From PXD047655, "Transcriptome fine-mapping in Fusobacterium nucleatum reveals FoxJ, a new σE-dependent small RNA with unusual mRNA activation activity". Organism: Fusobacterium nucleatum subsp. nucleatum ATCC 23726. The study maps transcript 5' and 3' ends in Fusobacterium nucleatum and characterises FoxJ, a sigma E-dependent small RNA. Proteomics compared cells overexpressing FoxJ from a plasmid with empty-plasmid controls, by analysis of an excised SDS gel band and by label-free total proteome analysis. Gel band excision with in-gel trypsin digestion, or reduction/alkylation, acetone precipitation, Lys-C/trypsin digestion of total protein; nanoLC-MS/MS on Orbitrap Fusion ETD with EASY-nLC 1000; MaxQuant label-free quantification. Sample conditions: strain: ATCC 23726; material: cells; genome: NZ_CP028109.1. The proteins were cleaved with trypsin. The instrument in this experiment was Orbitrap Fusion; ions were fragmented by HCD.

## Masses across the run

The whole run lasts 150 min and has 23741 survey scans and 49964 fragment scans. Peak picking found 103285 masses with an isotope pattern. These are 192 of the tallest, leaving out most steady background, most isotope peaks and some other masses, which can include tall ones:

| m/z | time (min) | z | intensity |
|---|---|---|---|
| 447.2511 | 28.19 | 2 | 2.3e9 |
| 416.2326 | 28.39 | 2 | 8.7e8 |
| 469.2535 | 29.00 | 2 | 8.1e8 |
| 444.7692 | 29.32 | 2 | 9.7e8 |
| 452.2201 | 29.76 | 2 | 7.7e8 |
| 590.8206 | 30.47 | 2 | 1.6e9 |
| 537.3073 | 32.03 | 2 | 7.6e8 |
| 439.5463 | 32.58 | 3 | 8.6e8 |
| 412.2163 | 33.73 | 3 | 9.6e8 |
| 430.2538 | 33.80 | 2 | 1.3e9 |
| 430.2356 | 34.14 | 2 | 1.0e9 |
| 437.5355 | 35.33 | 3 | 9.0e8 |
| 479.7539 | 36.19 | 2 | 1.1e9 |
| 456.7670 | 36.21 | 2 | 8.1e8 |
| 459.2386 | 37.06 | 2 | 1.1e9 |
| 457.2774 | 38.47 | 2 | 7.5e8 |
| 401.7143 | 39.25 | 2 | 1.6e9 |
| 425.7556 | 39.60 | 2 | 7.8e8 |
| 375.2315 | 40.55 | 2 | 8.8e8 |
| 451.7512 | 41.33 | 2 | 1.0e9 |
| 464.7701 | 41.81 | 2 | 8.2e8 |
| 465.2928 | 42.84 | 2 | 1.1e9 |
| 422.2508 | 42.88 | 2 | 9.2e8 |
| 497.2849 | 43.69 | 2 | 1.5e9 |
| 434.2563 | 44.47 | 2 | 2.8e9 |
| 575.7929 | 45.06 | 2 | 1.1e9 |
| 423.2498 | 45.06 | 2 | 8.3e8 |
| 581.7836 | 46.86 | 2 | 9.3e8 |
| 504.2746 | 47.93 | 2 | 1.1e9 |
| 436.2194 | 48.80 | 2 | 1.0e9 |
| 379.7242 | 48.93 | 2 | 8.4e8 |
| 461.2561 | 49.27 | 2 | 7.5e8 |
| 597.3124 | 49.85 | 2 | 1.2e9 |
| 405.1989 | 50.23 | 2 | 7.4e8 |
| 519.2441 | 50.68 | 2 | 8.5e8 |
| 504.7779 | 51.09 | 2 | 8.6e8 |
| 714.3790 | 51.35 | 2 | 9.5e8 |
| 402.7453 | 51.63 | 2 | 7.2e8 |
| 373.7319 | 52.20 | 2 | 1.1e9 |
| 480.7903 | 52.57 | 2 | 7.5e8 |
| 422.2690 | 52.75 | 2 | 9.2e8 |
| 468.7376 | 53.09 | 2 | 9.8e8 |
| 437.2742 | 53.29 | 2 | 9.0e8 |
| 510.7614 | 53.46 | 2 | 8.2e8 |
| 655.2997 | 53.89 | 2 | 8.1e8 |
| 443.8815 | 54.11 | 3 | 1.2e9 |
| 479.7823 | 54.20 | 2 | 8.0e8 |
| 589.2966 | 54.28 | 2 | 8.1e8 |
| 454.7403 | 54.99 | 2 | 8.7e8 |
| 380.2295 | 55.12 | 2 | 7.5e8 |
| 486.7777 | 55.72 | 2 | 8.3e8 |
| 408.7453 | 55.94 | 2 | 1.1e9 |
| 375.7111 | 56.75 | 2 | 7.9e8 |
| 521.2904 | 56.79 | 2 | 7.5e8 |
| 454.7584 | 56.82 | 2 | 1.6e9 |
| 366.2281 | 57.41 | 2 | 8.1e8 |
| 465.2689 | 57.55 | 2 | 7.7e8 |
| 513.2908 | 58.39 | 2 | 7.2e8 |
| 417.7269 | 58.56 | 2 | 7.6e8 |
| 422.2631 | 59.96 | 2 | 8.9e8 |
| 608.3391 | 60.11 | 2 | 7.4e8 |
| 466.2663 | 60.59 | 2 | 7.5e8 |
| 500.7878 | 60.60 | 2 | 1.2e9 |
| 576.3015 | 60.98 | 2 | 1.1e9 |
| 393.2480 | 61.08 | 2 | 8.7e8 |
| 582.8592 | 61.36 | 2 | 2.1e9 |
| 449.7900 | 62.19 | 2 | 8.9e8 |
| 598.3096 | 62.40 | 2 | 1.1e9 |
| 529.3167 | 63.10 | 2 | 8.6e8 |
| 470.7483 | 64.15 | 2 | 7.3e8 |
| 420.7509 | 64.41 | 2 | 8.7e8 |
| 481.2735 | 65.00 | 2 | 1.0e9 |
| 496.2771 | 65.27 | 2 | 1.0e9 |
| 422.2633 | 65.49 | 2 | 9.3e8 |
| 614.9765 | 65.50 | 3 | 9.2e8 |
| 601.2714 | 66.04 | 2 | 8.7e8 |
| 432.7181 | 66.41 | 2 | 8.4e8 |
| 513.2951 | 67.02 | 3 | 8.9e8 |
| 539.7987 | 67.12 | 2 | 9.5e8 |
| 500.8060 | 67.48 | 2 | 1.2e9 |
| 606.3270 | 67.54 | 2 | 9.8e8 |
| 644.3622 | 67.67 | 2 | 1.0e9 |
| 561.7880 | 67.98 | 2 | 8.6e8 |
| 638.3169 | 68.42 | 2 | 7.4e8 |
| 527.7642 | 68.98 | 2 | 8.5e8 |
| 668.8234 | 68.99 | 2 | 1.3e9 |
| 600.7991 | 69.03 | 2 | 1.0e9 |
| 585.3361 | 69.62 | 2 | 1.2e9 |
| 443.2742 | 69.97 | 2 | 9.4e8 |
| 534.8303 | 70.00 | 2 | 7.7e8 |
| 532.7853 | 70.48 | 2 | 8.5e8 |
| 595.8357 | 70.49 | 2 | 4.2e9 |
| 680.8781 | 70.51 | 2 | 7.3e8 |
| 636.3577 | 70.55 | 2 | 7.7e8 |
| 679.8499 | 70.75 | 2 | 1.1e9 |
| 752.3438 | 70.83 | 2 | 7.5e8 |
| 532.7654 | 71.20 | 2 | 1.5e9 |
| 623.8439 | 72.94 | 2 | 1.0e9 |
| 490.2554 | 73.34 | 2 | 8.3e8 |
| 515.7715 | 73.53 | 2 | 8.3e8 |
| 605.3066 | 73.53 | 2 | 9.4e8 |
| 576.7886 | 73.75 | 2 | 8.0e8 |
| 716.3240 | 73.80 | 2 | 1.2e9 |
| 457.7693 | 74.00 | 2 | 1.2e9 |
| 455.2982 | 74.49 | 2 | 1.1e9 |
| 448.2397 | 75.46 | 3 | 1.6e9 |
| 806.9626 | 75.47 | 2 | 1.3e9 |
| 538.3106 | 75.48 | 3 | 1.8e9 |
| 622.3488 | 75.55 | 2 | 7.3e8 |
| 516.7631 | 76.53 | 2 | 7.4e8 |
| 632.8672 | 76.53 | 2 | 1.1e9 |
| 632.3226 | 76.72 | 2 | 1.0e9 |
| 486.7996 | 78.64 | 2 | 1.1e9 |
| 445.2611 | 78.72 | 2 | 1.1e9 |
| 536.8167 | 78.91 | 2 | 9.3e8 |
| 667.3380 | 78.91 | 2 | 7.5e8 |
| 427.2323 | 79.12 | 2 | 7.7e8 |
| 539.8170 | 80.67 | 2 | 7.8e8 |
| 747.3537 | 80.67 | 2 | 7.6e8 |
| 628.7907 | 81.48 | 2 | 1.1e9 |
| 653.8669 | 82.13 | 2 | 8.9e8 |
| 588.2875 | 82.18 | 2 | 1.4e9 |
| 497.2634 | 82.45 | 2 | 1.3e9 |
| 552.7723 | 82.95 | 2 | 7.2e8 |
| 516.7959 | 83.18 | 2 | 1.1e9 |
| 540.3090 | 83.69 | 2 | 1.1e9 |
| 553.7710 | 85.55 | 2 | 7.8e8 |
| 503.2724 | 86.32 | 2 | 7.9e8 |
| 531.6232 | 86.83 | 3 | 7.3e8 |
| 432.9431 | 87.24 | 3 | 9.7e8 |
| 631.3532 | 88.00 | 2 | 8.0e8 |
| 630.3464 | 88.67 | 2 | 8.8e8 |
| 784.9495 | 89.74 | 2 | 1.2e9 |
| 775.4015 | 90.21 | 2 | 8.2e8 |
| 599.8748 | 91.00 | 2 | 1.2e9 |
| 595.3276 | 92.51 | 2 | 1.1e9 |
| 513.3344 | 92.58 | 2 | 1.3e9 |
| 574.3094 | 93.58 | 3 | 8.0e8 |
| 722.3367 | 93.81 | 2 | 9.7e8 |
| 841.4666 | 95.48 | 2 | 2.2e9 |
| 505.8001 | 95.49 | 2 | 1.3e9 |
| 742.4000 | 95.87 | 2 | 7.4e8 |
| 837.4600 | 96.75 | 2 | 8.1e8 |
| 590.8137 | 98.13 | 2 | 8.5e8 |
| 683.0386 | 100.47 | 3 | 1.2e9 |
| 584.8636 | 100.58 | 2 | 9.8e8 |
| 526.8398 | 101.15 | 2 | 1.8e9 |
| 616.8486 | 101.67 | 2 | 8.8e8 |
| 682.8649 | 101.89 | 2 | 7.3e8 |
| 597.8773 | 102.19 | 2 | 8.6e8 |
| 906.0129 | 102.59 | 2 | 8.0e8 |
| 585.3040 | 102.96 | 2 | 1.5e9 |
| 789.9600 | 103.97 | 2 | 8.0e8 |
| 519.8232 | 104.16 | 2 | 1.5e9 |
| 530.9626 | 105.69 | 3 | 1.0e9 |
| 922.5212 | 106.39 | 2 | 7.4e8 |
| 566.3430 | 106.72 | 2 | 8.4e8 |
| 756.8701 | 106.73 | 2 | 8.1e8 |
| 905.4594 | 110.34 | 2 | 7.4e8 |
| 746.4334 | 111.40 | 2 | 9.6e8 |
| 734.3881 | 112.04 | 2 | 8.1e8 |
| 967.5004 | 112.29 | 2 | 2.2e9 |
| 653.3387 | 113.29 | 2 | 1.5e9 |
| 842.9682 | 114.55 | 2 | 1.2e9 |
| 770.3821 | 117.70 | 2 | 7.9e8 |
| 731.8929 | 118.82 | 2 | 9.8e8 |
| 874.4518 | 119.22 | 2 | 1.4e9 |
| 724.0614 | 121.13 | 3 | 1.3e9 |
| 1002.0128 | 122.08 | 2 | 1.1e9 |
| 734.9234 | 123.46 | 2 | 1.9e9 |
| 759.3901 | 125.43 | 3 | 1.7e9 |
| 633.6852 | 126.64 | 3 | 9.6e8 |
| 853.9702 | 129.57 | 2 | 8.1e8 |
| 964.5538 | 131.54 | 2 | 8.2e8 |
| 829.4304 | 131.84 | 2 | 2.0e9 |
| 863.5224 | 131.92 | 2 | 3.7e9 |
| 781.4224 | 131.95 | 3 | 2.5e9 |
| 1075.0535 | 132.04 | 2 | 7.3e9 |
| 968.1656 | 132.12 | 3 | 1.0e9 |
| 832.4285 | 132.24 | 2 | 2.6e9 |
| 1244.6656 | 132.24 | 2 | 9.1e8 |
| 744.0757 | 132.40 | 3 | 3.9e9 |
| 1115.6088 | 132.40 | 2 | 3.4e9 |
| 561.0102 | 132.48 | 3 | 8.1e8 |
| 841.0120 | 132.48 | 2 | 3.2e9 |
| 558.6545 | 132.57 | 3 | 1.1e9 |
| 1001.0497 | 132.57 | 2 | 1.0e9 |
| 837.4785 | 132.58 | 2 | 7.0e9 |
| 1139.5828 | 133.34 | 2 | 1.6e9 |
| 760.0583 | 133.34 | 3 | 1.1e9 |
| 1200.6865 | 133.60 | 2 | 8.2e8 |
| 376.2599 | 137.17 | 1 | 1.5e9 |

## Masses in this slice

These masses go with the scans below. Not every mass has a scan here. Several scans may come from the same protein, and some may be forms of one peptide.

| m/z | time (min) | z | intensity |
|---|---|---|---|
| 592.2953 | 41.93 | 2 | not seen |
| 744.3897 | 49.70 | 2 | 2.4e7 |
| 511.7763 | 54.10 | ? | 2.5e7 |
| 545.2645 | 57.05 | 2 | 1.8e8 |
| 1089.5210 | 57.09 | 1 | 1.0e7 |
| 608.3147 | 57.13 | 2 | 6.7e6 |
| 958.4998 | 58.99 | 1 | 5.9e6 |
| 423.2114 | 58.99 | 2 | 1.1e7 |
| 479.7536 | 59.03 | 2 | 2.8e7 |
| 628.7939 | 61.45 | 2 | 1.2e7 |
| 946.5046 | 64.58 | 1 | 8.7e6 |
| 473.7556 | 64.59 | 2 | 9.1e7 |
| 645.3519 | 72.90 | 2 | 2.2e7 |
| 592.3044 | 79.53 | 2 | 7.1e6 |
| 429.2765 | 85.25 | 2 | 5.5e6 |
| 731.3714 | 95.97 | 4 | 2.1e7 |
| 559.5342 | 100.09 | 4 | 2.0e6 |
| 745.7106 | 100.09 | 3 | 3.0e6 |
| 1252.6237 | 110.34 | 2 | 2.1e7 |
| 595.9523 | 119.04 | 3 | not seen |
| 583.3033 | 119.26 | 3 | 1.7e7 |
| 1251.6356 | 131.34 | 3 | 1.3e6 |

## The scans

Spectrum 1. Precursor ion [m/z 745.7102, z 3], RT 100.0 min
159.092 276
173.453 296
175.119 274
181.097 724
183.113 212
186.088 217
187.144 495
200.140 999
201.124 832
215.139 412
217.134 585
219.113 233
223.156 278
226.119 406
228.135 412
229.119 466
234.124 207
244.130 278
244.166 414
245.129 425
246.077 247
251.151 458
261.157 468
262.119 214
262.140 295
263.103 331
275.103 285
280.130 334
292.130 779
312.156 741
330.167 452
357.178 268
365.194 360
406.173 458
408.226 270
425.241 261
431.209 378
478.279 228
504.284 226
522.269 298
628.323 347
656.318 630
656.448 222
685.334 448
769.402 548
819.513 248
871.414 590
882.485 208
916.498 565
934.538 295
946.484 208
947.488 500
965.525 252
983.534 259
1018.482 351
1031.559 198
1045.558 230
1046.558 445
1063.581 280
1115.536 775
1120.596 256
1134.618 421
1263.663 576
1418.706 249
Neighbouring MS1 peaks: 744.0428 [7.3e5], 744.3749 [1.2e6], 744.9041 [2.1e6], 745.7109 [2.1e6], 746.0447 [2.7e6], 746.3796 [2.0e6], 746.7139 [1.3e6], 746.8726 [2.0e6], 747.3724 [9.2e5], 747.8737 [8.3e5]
Assignments: 261.157 is y2, 408.226 is y3, 522.269 is y4, 685.334 is y5, 871.414 is y6, 1018.482 is y7, 1115.536 is y8, 292.130 is b2, 406.173 is b3, 656.318 is b5, 769.402 is b6, 882.485 is b7, 983.534 is b8, 1120.596 is b9, 244.130 is y2-NH3, 275.103 is b2-NH3, 965.525 is b8-H2O, 628.323 is a5, 365.194 is NLH internal, 431.209 is PFW internal, 478.279 is NLHI internal, 159.092 is immonium W
Matches:
* YQNLHILTHPFWYNFNK [secure]
Source protein: Polysaccharide deacetylase (HMPREF0397_1955, D5RFH0)

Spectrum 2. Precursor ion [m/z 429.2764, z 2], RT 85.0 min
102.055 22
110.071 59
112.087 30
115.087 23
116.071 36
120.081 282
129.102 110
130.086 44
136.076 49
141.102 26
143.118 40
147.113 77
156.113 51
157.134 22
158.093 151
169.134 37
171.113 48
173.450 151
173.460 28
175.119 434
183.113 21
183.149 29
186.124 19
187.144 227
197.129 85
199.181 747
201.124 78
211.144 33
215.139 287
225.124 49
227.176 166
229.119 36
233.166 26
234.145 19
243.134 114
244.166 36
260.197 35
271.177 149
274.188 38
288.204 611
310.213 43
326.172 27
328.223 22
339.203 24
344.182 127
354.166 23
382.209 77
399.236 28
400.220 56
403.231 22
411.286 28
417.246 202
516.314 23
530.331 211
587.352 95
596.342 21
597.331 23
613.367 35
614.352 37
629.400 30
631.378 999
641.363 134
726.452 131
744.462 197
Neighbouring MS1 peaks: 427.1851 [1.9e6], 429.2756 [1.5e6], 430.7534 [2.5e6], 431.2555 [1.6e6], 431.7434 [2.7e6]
Assignments: 175.119 is y1, 288.204 is y2, 417.246 is y3, 530.331 is y4, 631.378 is y5, 744.462 is y6, 227.176 is b2, 328.223 is b3, 158.093 is y1-NH3, 271.177 is y2-NH3, 399.236 is y3-H2O, 400.220 is y3-NH3, 613.367 is y5-H2O, 614.352 is y5-NH3, 726.452 is y6-H2O, 310.213 is b3-H2O, 199.181 is a2, 187.144 is LT-CO internal, 197.129 is LT-H2O internal, 215.139 is LT internal, 225.124 is LE-H2O internal, 243.134 is LE internal, 326.172 is TLE-H2O internal, 344.182 is TLE internal, 102.055 is immonium E, 112.087 is immonium R-NH3
Matches:
* LLTLELR [secure]
Source protein: Response regulator receiver domain protein (HMPREF0397_0441, D5RB56)

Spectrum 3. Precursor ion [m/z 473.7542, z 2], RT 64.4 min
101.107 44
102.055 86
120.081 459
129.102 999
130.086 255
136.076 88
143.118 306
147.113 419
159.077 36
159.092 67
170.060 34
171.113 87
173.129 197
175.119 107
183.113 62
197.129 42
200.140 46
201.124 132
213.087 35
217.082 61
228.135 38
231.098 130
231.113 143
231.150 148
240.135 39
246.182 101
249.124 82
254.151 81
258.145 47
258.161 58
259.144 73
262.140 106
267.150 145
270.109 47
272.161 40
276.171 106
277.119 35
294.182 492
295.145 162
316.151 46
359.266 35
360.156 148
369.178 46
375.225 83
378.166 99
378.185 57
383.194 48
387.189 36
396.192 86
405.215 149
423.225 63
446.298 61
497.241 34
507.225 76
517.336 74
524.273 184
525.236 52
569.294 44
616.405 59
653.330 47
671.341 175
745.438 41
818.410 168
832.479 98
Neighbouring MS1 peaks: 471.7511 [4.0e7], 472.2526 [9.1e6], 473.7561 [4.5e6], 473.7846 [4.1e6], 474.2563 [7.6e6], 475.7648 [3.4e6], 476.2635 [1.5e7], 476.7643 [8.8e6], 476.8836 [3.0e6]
Assignments: 147.113 is y1, 294.182 is y2, 423.225 is y3, 524.273 is y4, 671.341 is y5, 818.410 is y6, 276.171 is b2, 653.330 is b5, 129.102 is y1-H2O, 130.086 is y1-NH3, 405.215 is y3-H2O, 258.161 is b2-H2O, 259.144 is b2-NH3, 101.107 is a1, 360.156 is FTE-H2O internal, 378.166 is FTE internal, 378.185 is FFT-H2O internal, 396.192 is FFT internal, 525.236 is FFTE internal, 102.055 is immonium E, 120.081 is immonium F
Matches:
* KFFTEFK [secure]
Source protein: Polysaccharide deacetylase (HMPREF0397_1955, D5RFH0)
Likely co-fragmented peptide: ISEVASLVK/2 at m/z 473.29, with 201.124 is b2, 246.182 is y2, 359.266 is y3, 446.298 is y4, 517.336 is y5, 616.405 is y6, 832.479 is y8

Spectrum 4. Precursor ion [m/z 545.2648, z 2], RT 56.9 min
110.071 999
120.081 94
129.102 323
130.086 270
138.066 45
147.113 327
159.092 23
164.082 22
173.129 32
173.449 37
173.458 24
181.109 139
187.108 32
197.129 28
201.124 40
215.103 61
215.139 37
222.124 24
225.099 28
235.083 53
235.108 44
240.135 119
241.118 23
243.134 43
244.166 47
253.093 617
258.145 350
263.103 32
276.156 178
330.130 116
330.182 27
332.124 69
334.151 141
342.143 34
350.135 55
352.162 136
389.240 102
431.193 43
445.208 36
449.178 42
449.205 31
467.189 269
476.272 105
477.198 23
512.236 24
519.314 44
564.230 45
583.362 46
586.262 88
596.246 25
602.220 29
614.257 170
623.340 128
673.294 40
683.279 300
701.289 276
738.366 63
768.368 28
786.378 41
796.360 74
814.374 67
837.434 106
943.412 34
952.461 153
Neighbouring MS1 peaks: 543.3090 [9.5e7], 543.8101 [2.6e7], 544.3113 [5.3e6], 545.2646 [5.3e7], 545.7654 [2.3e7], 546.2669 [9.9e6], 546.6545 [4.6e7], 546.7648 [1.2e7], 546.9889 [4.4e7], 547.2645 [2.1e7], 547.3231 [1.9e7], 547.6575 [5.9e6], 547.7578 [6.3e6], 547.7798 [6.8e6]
Assignments: 147.113 is y1, 276.156 is y2, 389.240 is y3, 476.272 is y4, 623.340 is y5, 738.366 is y6, 837.434 is y7, 952.461 is y8, 253.093 is b2, 352.162 is b3, 467.189 is b4, 614.257 is b5, 701.289 is b6, 814.374 is b7, 943.412 is b8, 129.102 is y1-H2O, 130.086 is y1-NH3, 258.145 is y2-H2O, 235.083 is b2-H2O, 334.151 is b3-H2O, 449.178 is b4-H2O, 596.246 is b5-H2O, 683.279 is b6-H2O, 342.143 is b6-H2O(2+), 796.360 is b7-H2O, 225.099 is a2, 586.262 is a5, 673.294 is a6, 786.378 is a7, 173.129 is SL-CO internal, 187.108 is DV-CO internal, 201.124 is SL internal, 215.103 is DV internal, 215.139 is LE-CO internal, 235.108 is FS internal, 243.134 is LE internal, 263.103 is DF internal, 330.130 is DVD internal, 332.124 is DFS-H2O internal, 350.135 is DFS internal, 449.205 is VDFS internal, 477.198 is DVDF internal, 110.071 is immonium H, 120.081 is immonium F
Matches:
* HDVDFSLEK [secure]
Source protein: Polysaccharide deacetylase (HMPREF0397_1955, D5RFH0)

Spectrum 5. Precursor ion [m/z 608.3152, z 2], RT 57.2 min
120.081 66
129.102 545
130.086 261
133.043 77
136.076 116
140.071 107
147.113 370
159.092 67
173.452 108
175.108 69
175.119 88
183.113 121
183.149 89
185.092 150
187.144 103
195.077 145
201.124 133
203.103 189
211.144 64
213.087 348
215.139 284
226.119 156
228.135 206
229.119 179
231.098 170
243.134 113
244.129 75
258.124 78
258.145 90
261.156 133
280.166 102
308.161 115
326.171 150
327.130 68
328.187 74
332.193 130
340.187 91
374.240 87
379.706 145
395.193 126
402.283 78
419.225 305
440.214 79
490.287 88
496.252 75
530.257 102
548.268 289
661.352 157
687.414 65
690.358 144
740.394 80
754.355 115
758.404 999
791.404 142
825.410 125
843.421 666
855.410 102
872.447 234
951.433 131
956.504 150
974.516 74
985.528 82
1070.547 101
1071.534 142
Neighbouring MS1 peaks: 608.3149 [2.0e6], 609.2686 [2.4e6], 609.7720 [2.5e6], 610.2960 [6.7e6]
Assignments: 147.113 is y1, 332.193 is y3, 419.225 is y4, 548.268 is y5, 661.352 is y6, 758.404 is y7, 379.706 is y7(2+), 872.447 is y8, 985.528 is y9, 231.098 is b2, 129.102 is y1-H2O, 130.086 is y1-NH3, 258.145 is y2-NH3, 530.257 is y5-H2O, 740.394 is y7-H2O, 213.087 is b2-H2O, 326.171 is b3-H2O, 440.214 is b4-H2O, 203.103 is a2, 183.149 is PL-CO internal, 187.144 is TL-CO internal, 211.144 is PL internal, 215.139 is TL internal, 228.135 is LN internal, 243.134 is LE internal, 340.187 is PLE internal
Matches:
* ETLNPLESGQK [secure]
Source protein: Glutamate dehydrogenase (gluD, D5RE87)

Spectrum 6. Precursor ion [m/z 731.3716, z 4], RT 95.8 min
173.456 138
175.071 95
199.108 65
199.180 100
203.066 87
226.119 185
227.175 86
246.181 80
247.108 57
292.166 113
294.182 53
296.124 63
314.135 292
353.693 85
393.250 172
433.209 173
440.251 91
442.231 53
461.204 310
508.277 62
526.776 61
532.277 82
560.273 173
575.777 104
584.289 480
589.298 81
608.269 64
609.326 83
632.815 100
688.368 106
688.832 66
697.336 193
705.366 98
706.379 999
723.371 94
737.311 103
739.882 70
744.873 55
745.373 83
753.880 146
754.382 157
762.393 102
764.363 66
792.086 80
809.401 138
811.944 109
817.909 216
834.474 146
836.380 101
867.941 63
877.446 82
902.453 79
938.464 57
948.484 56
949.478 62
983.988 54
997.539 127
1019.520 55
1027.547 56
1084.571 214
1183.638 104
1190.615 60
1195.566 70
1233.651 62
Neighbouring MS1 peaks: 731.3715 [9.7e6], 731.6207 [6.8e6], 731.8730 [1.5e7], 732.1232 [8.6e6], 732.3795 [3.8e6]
Assignments: no ion series assigned
Matches: not identified

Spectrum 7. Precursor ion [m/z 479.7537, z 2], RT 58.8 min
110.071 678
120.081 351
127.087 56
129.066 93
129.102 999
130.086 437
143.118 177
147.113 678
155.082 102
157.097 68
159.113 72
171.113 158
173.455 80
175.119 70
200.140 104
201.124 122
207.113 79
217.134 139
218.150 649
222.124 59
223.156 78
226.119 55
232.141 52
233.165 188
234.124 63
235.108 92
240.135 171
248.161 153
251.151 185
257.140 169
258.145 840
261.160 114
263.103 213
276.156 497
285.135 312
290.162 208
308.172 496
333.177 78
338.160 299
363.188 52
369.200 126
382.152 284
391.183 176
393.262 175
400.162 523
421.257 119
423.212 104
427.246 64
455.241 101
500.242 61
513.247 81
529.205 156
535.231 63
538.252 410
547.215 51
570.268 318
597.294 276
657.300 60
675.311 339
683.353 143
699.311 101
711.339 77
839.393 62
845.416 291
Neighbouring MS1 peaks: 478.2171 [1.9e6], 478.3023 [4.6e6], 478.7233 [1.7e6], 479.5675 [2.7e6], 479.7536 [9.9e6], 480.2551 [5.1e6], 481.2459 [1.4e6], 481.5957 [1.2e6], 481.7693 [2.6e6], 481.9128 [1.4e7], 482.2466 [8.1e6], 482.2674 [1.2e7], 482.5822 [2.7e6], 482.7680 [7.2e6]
Assignments: 147.113 is y1, 276.156 is y2, 391.183 is y3, 538.252 is y4, 675.311 is y5, 338.160 is y5(2+), 845.416 is y7, 423.212 is y7(2+), 171.113 is b2, 421.257 is b4, 683.353 is b6, 129.102 is y1-H2O, 130.086 is y1-NH3, 258.145 is y2-H2O, 657.300 is y5-H2O, 333.177 is b6-H2O(2+), 143.118 is a2, 393.262 is a4, 223.156 is LH-CO internal, 235.108 is FD-CO internal, 251.151 is LH internal, 257.140 is HF-CO internal, 263.103 is FD internal, 285.135 is HF internal, 308.172 is GLH internal, 400.162 is HFD internal, 455.241 is GLHF internal, 513.247 is LHFD internal, 529.205 is HFDE internal, 110.071 is immonium H, 120.081 is immonium F
Matches:
* IGLHFDEK [secure]
Source protein: Polysaccharide deacetylase (HMPREF0397_1955, D5RFH0)

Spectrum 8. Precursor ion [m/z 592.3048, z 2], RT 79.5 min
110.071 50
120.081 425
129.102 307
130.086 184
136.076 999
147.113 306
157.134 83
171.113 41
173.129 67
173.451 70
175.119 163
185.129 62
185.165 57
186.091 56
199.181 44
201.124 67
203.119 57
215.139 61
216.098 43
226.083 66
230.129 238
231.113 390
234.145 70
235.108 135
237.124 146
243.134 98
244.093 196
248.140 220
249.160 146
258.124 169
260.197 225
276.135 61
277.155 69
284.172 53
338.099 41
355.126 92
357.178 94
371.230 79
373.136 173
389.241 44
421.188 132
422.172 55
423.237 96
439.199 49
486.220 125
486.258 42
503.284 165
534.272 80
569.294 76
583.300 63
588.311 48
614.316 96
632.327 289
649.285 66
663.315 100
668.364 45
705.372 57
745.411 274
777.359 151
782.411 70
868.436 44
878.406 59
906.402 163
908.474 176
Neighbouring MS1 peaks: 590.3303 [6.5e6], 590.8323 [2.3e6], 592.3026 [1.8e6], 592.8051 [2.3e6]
Assignments: 147.113 is y1, 260.197 is y2, 389.241 is y3, 503.284 is y4, 632.327 is y5, 745.411 is y6, 908.474 is y7, 276.135 is b2, 439.199 is b3, 129.102 is y1-H2O, 130.086 is y1-NH3, 371.230 is y3-H2O, 486.258 is y4-NH3, 614.316 is y5-H2O, 258.124 is b2-H2O, 421.188 is b3-H2O, 422.172 is b3-NH3, 534.272 is b4-H2O, 663.315 is b5-H2O, 777.359 is b6-H2O, 906.402 is b7-H2O, 248.140 is a2, 583.300 is parent-H2O(2+), 215.139 is LE-CO internal, 216.098 is EN-CO internal, 226.083 is EN-H2O internal, 243.134 is LE internal, 244.093 is EN internal, 249.160 is YL-CO internal, 277.155 is YL internal, 355.126 is ENE-H2O internal, 357.178 is LEN internal, 373.136 is ENE internal, 486.220 is LENE internal, 120.081 is immonium F, 136.076 is immonium Y
Matches:
* QFYLENEIK [secure]
Source protein: Response regulator receiver domain protein (HMPREF0397_0441, D5RB56)

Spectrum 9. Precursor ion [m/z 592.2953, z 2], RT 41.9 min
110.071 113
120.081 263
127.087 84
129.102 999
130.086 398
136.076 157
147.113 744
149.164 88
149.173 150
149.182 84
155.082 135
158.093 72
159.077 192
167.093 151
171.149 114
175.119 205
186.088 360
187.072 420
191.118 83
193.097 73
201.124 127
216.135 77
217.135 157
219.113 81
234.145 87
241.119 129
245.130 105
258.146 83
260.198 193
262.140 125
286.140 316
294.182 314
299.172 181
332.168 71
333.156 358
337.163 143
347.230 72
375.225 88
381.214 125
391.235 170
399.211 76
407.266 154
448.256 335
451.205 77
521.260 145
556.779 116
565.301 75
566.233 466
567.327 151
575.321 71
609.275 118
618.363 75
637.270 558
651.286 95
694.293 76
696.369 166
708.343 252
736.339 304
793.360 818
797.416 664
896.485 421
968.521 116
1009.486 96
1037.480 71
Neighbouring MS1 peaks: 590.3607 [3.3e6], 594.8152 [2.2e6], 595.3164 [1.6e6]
Assignments: no ion series assigned
Matches: no confident match

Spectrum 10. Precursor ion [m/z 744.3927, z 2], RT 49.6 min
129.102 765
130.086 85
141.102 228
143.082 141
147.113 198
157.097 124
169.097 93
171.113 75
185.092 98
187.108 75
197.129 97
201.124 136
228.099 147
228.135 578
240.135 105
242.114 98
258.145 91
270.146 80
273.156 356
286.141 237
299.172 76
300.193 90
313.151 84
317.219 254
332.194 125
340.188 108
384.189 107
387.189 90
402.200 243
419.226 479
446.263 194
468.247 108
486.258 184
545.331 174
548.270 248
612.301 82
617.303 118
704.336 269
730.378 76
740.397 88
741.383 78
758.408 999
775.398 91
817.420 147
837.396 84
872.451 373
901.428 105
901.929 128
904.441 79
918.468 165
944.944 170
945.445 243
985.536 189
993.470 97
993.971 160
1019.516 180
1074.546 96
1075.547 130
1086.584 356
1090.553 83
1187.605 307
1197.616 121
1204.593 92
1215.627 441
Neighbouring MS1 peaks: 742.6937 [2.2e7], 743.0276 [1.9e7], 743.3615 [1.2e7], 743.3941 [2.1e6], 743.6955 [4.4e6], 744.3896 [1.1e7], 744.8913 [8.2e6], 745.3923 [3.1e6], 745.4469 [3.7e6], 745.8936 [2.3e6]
Assignments: 147.113 is y1, 332.194 is y3, 419.226 is y4, 548.270 is y5, 758.408 is y7, 872.451 is y8, 985.536 is y9, 1086.584 is y10, 1215.627 is y11, 273.156 is b2, 402.200 is b3, 730.378 is b6, 129.102 is y1-H2O, 130.086 is y1-NH3, 258.145 is y2-NH3, 740.397 is y7-H2O, 741.383 is y7-NH3, 1197.616 is y11-H2O, 384.189 is b3-H2O, 340.188 is PLE internal, 387.189 is LESG internal, 612.301 is PLESGQ internal
Matches:
* [Carbamidomethyl]-SKETLNPLESGQK [uncertain]
* SK[Carbamidomethyl]ETLNPLESGQK [outside chance]
Source protein: Glutamate dehydrogenase (gluD, D5RE87), if the peptide is right

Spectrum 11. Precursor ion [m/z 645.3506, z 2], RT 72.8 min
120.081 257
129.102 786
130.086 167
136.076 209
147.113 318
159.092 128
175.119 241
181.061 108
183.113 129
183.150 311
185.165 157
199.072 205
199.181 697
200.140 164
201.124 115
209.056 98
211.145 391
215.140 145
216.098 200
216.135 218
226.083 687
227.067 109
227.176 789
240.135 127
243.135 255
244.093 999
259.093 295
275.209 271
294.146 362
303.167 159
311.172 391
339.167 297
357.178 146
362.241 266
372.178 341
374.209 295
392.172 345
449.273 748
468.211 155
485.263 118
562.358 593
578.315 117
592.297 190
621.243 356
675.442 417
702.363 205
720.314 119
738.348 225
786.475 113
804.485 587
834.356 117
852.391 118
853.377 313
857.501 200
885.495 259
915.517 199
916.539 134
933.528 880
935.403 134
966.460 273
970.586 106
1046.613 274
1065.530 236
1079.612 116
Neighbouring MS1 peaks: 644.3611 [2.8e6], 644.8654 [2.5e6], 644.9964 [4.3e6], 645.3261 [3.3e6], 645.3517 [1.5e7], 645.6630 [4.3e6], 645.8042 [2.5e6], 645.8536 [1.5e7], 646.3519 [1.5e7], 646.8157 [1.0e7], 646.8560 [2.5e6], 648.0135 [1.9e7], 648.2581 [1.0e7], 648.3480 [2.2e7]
Assignments: 147.113 is y1, 275.209 is y2, 362.241 is y3, 449.273 is y4, 562.358 is y5, 675.442 is y6, 804.485 is y7, 933.528 is y8, 1046.613 is y9, 244.093 is b2, 357.178 is b3, 129.102 is y1-H2O, 130.086 is y1-NH3, 786.475 is y7-H2O, 915.517 is y8-H2O, 226.083 is b2-H2O, 227.067 is b2-NH3, 339.167 is b3-H2O, 468.211 is b4-H2O, 216.098 is a2, 183.113 is IS-H2O internal, 199.181 is II-CO internal, 201.124 is IS internal, 215.140 is IE-CO internal, 216.135 is SK internal, 227.176 is II internal, 243.135 is IE internal, 259.093 is EE internal, 303.167 is SSK internal, 372.178 is IEE internal, 485.263 is IEEI internal
Matches:
* ENIEEIISSKK [secure]
Source protein: Polysaccharide deacetylase (HMPREF0397_1955, D5RFH0)

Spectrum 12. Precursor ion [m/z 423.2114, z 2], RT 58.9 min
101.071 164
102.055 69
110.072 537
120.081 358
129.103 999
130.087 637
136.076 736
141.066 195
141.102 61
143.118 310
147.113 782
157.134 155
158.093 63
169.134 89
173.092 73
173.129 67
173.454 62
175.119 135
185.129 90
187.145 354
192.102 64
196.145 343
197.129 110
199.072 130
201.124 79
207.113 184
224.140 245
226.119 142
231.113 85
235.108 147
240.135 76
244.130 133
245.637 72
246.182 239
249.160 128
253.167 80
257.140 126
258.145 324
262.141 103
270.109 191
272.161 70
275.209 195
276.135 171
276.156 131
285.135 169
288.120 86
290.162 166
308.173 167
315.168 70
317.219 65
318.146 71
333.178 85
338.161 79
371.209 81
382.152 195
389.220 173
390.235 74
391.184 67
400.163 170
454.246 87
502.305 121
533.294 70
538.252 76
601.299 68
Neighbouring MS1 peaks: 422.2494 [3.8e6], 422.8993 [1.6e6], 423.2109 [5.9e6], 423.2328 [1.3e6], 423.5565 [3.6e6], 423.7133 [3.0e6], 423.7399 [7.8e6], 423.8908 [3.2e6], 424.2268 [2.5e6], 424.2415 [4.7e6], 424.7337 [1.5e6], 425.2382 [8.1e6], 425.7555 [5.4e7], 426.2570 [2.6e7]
Compared with scan 7, this peptide measures about 113.08 Da lighter. Shared peaks include that scan's y1, y2, y3, y4 and y5(2+). Shifted by that mass: scan 7's b4 to 308.173 (b3 here).
Assignments: 147.113 is y1, 276.156 is y2, 391.184 is y3, 538.252 is y4, 338.161 is y5(2+), 308.173 is b3, 129.103 is y1-H2O, 130.087 is y1-NH3, 258.145 is y2-H2O, 290.162 is b3-H2O, 143.118 is a2, 400.163 is HFD internal, 102.055 is immonium E, 110.072 is immonium H, 120.081 is immonium F
Matches:
* GLHFDEK [secure]
Source protein: Polysaccharide deacetylase (HMPREF0397_1955, D5RFH0)

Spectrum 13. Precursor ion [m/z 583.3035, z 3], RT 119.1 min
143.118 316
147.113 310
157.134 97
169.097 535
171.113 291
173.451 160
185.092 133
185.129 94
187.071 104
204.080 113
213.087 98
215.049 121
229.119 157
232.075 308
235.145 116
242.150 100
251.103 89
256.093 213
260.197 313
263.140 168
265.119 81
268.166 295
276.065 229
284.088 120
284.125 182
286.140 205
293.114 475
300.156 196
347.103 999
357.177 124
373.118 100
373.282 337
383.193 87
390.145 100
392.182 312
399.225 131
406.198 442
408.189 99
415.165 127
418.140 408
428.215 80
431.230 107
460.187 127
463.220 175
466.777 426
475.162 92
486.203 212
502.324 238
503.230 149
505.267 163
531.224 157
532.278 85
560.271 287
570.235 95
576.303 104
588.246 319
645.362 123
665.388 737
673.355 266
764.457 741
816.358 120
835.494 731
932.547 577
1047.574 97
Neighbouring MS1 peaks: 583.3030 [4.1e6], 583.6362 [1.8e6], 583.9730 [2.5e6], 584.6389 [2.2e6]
Assignments: 147.113 is y1, 260.197 is y2, 373.282 is y3, 502.324 is y4, 665.388 is y5, 764.457 is y6, 835.494 is y7, 932.547 is y8, 466.777 is y8(2+), 1047.574 is y9, 232.075 is b2, 347.103 is b3, 418.140 is b4, 531.224 is b5, 588.246 is b6, 816.358 is b8, 570.235 is b6-H2O, 204.080 is a2, 390.145 is a4, 503.230 is a5, 143.118 is LG-CO internal, 157.134 is AL-CO internal, 169.097 is PA internal, 171.113 is LG internal, 185.092 is DP-CO internal, 185.129 is AL internal, 187.071 is DA internal, 213.087 is DP internal, 229.119 is LD internal, 235.145 is VY-CO internal, 242.150 is ALG internal, 263.140 is VY internal, 265.119 is YE-CO internal, 268.166 is PAV internal, 276.065 is C[Carbamidomethyl]D internal, 284.125 is DPA internal, 286.140 is GLD internal, 293.114 is YE internal, 300.156 is DAL internal, 357.177 is DALG internal, 383.193 is GLDP internal, 392.182 is VYE internal, 399.225 is LGLD internal, 406.198 is YEL internal, 431.230 is PAVY internal, 460.187 is C[Carbamidomethyl]DAL internal, 463.220 is AVYE internal, 505.267 is VYEL internal, 560.271 is PAVYE internal, 673.355 is PAVYEL internal
Matches:
* AC[Carbamidomethyl]DALGLDPAVYELLK [secure]
Source protein: Glutamate dehydrogenase (gluD, D5RE87)

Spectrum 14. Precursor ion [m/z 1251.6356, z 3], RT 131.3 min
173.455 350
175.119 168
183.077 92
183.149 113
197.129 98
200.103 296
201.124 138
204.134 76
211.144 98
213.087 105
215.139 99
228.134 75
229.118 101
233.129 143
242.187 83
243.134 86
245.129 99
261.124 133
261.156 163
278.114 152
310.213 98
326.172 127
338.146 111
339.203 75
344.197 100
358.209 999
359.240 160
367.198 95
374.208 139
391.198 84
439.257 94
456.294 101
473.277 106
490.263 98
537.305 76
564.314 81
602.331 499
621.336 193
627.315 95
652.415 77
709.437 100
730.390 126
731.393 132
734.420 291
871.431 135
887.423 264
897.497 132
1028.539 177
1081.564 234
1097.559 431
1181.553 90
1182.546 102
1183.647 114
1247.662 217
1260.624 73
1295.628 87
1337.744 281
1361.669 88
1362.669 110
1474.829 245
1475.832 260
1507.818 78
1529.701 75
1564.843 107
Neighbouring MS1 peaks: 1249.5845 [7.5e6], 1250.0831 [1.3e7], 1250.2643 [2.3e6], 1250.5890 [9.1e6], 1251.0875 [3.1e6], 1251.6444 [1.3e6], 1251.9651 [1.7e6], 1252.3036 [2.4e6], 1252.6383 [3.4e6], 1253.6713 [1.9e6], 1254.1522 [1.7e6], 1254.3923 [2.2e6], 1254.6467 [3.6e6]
Assignments: no ion series assigned
Matches: no reliable match

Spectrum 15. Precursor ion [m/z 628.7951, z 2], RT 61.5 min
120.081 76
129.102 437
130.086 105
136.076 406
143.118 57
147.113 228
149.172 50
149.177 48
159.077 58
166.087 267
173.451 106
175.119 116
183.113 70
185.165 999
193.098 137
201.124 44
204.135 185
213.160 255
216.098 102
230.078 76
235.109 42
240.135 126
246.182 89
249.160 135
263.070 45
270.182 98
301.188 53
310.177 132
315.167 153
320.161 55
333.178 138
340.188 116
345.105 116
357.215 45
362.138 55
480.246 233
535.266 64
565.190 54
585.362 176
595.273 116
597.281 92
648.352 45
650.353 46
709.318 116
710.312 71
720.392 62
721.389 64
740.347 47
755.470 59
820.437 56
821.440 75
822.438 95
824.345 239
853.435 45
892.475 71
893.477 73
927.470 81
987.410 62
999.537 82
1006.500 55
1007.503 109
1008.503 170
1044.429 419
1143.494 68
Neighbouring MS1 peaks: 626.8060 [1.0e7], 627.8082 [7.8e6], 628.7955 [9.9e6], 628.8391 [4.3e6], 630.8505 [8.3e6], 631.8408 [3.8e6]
Assignments: 147.113 is y1, 204.135 is y2, 333.178 is y3, 480.246 is y4, 595.273 is y5, 709.318 is y6, 824.345 is y7, 987.410 is y8, 1044.429 is y9, 1143.494 is y10, 213.160 is b2, 270.182 is b3, 129.102 is y1-H2O, 130.086 is y1-NH3, 315.167 is y3-H2O, 185.165 is a2, 230.078 is N[Deamidated]N internal, 320.161 is VGY internal, 345.105 is N[Deamidated]ND internal, 120.081 is immonium F, 136.076 is immonium Y
Matches:
* IVGYN[Deamidated]NDFEGK [favoured]
* IVGYNN[Deamidated]DFEGK [outside chance]
Source protein: Polysaccharide deacetylase (HMPREF0397_1955, D5RFH0)

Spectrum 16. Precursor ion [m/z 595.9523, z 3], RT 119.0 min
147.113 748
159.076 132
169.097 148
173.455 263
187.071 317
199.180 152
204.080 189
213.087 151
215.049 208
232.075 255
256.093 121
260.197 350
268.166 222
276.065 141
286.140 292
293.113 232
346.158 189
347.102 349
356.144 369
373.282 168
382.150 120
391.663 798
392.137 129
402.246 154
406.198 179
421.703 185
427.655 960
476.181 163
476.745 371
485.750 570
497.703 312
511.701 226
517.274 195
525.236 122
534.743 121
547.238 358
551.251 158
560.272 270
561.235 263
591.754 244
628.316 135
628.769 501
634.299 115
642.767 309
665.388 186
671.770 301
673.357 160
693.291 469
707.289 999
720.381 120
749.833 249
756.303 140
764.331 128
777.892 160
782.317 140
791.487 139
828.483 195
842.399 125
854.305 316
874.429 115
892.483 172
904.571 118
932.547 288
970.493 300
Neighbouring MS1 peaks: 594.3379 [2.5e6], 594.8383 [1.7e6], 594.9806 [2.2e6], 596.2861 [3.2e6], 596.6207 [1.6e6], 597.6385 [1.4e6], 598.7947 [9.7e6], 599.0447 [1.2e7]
Against scan 13, this peptide measures about 37.95 Da heavier. The peaks in common include scan 13's b2, b3, y1, y2, y3, y5 and y8. Shifted by that mass: that scan's b8 to 854.305.
Assignments: 147.113 is y1, 260.197 is y2, 373.282 is y3, 665.388 is y5, 932.547 is y8, 628.316 is y11(2+), 720.381 is y13(2+), 777.892 is y14(2+), 232.075 is b2, 347.102 is b3, 854.305 is b8, 204.080 is a2, 268.166 is PAV internal, 406.198 is YEL internal, 560.272 is PAVYE internal, 673.357 is PAVYEL internal
Matches:
* AC[Carbamidomethyl]DALGLDPAVYELLK with a calcium ion in place of two protons (+37.947 Da); the site is not settled [probable]
Source protein: Glutamate dehydrogenase (gluD, D5RE87)

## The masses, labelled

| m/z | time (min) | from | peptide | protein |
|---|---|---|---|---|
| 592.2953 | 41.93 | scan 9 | not assigned | - |
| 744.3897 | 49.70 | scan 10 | [Carbamidomethyl]-SKETLNPLESGQK (only a guess) | gluD, if the peptide is right |
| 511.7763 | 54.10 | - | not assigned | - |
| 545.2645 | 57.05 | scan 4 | HDVDFSLEK | Polysaccharide deacetylase (D5RFH0) |
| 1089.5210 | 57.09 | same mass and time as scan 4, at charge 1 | HDVDFSLEK | Polysaccharide deacetylase (D5RFH0) |
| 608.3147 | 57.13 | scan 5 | ETLNPLESGQK | gluD |
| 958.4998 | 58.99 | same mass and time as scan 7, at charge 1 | IGLHFDEK | Polysaccharide deacetylase (D5RFH0) |
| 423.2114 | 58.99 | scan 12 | GLHFDEK | Polysaccharide deacetylase (D5RFH0) |
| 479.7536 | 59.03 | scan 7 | IGLHFDEK | Polysaccharide deacetylase (D5RFH0) |
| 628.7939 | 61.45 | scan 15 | IVGYN[Deamidated]NDFEGK (site uncertain) | Polysaccharide deacetylase (D5RFH0) |
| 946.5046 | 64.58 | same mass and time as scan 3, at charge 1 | KFFTEFK | Polysaccharide deacetylase (D5RFH0) |
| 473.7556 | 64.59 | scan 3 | KFFTEFK | Polysaccharide deacetylase (D5RFH0) |
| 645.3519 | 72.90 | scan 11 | ENIEEIISSKK | Polysaccharide deacetylase (D5RFH0) |
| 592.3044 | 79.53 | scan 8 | QFYLENEIK | Response regulator receiver domain protein (D5RB56) |
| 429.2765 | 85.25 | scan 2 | LLTLELR | Response regulator receiver domain protein (D5RB56) |
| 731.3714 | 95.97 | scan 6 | not assigned | - |
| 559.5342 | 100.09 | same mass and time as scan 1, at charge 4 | YQNLHILTHPFWYNFNK | Polysaccharide deacetylase (D5RFH0) |
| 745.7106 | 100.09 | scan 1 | YQNLHILTHPFWYNFNK | Polysaccharide deacetylase (D5RFH0) |
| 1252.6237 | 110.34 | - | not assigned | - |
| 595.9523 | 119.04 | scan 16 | AC[Carbamidomethyl]DALGLDPAVYELLK with a calcium ion in place of two protons (+37.947 Da); the site is not settled | gluD |
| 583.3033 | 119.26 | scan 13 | AC[Carbamidomethyl]DALGLDPAVYELLK | gluD |
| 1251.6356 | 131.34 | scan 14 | not assigned | - |

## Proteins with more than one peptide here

- Scans 1, 3, 4, 7, 11, 12 and 15: 7 peptides of Polysaccharide deacetylase (HMPREF0397_1955, D5RFH0). These scans cover residues 12-22, 28-36, 83-90, 148-154 and 165-192 of its 234 residues.
- Scans 2 and 8: 2 peptides of Response regulator receiver domain protein (HMPREF0397_0441, D5RB56). These scans cover residues 25-31 and 135-143 of its 233 residues.
- Scans 5, 13 and 16: 2 peptides of Glutamate dehydrogenase (gluD, D5RE87). These scans cover residues 4-14 and 19-34 of its 425 residues. Scan 10 may belong here too.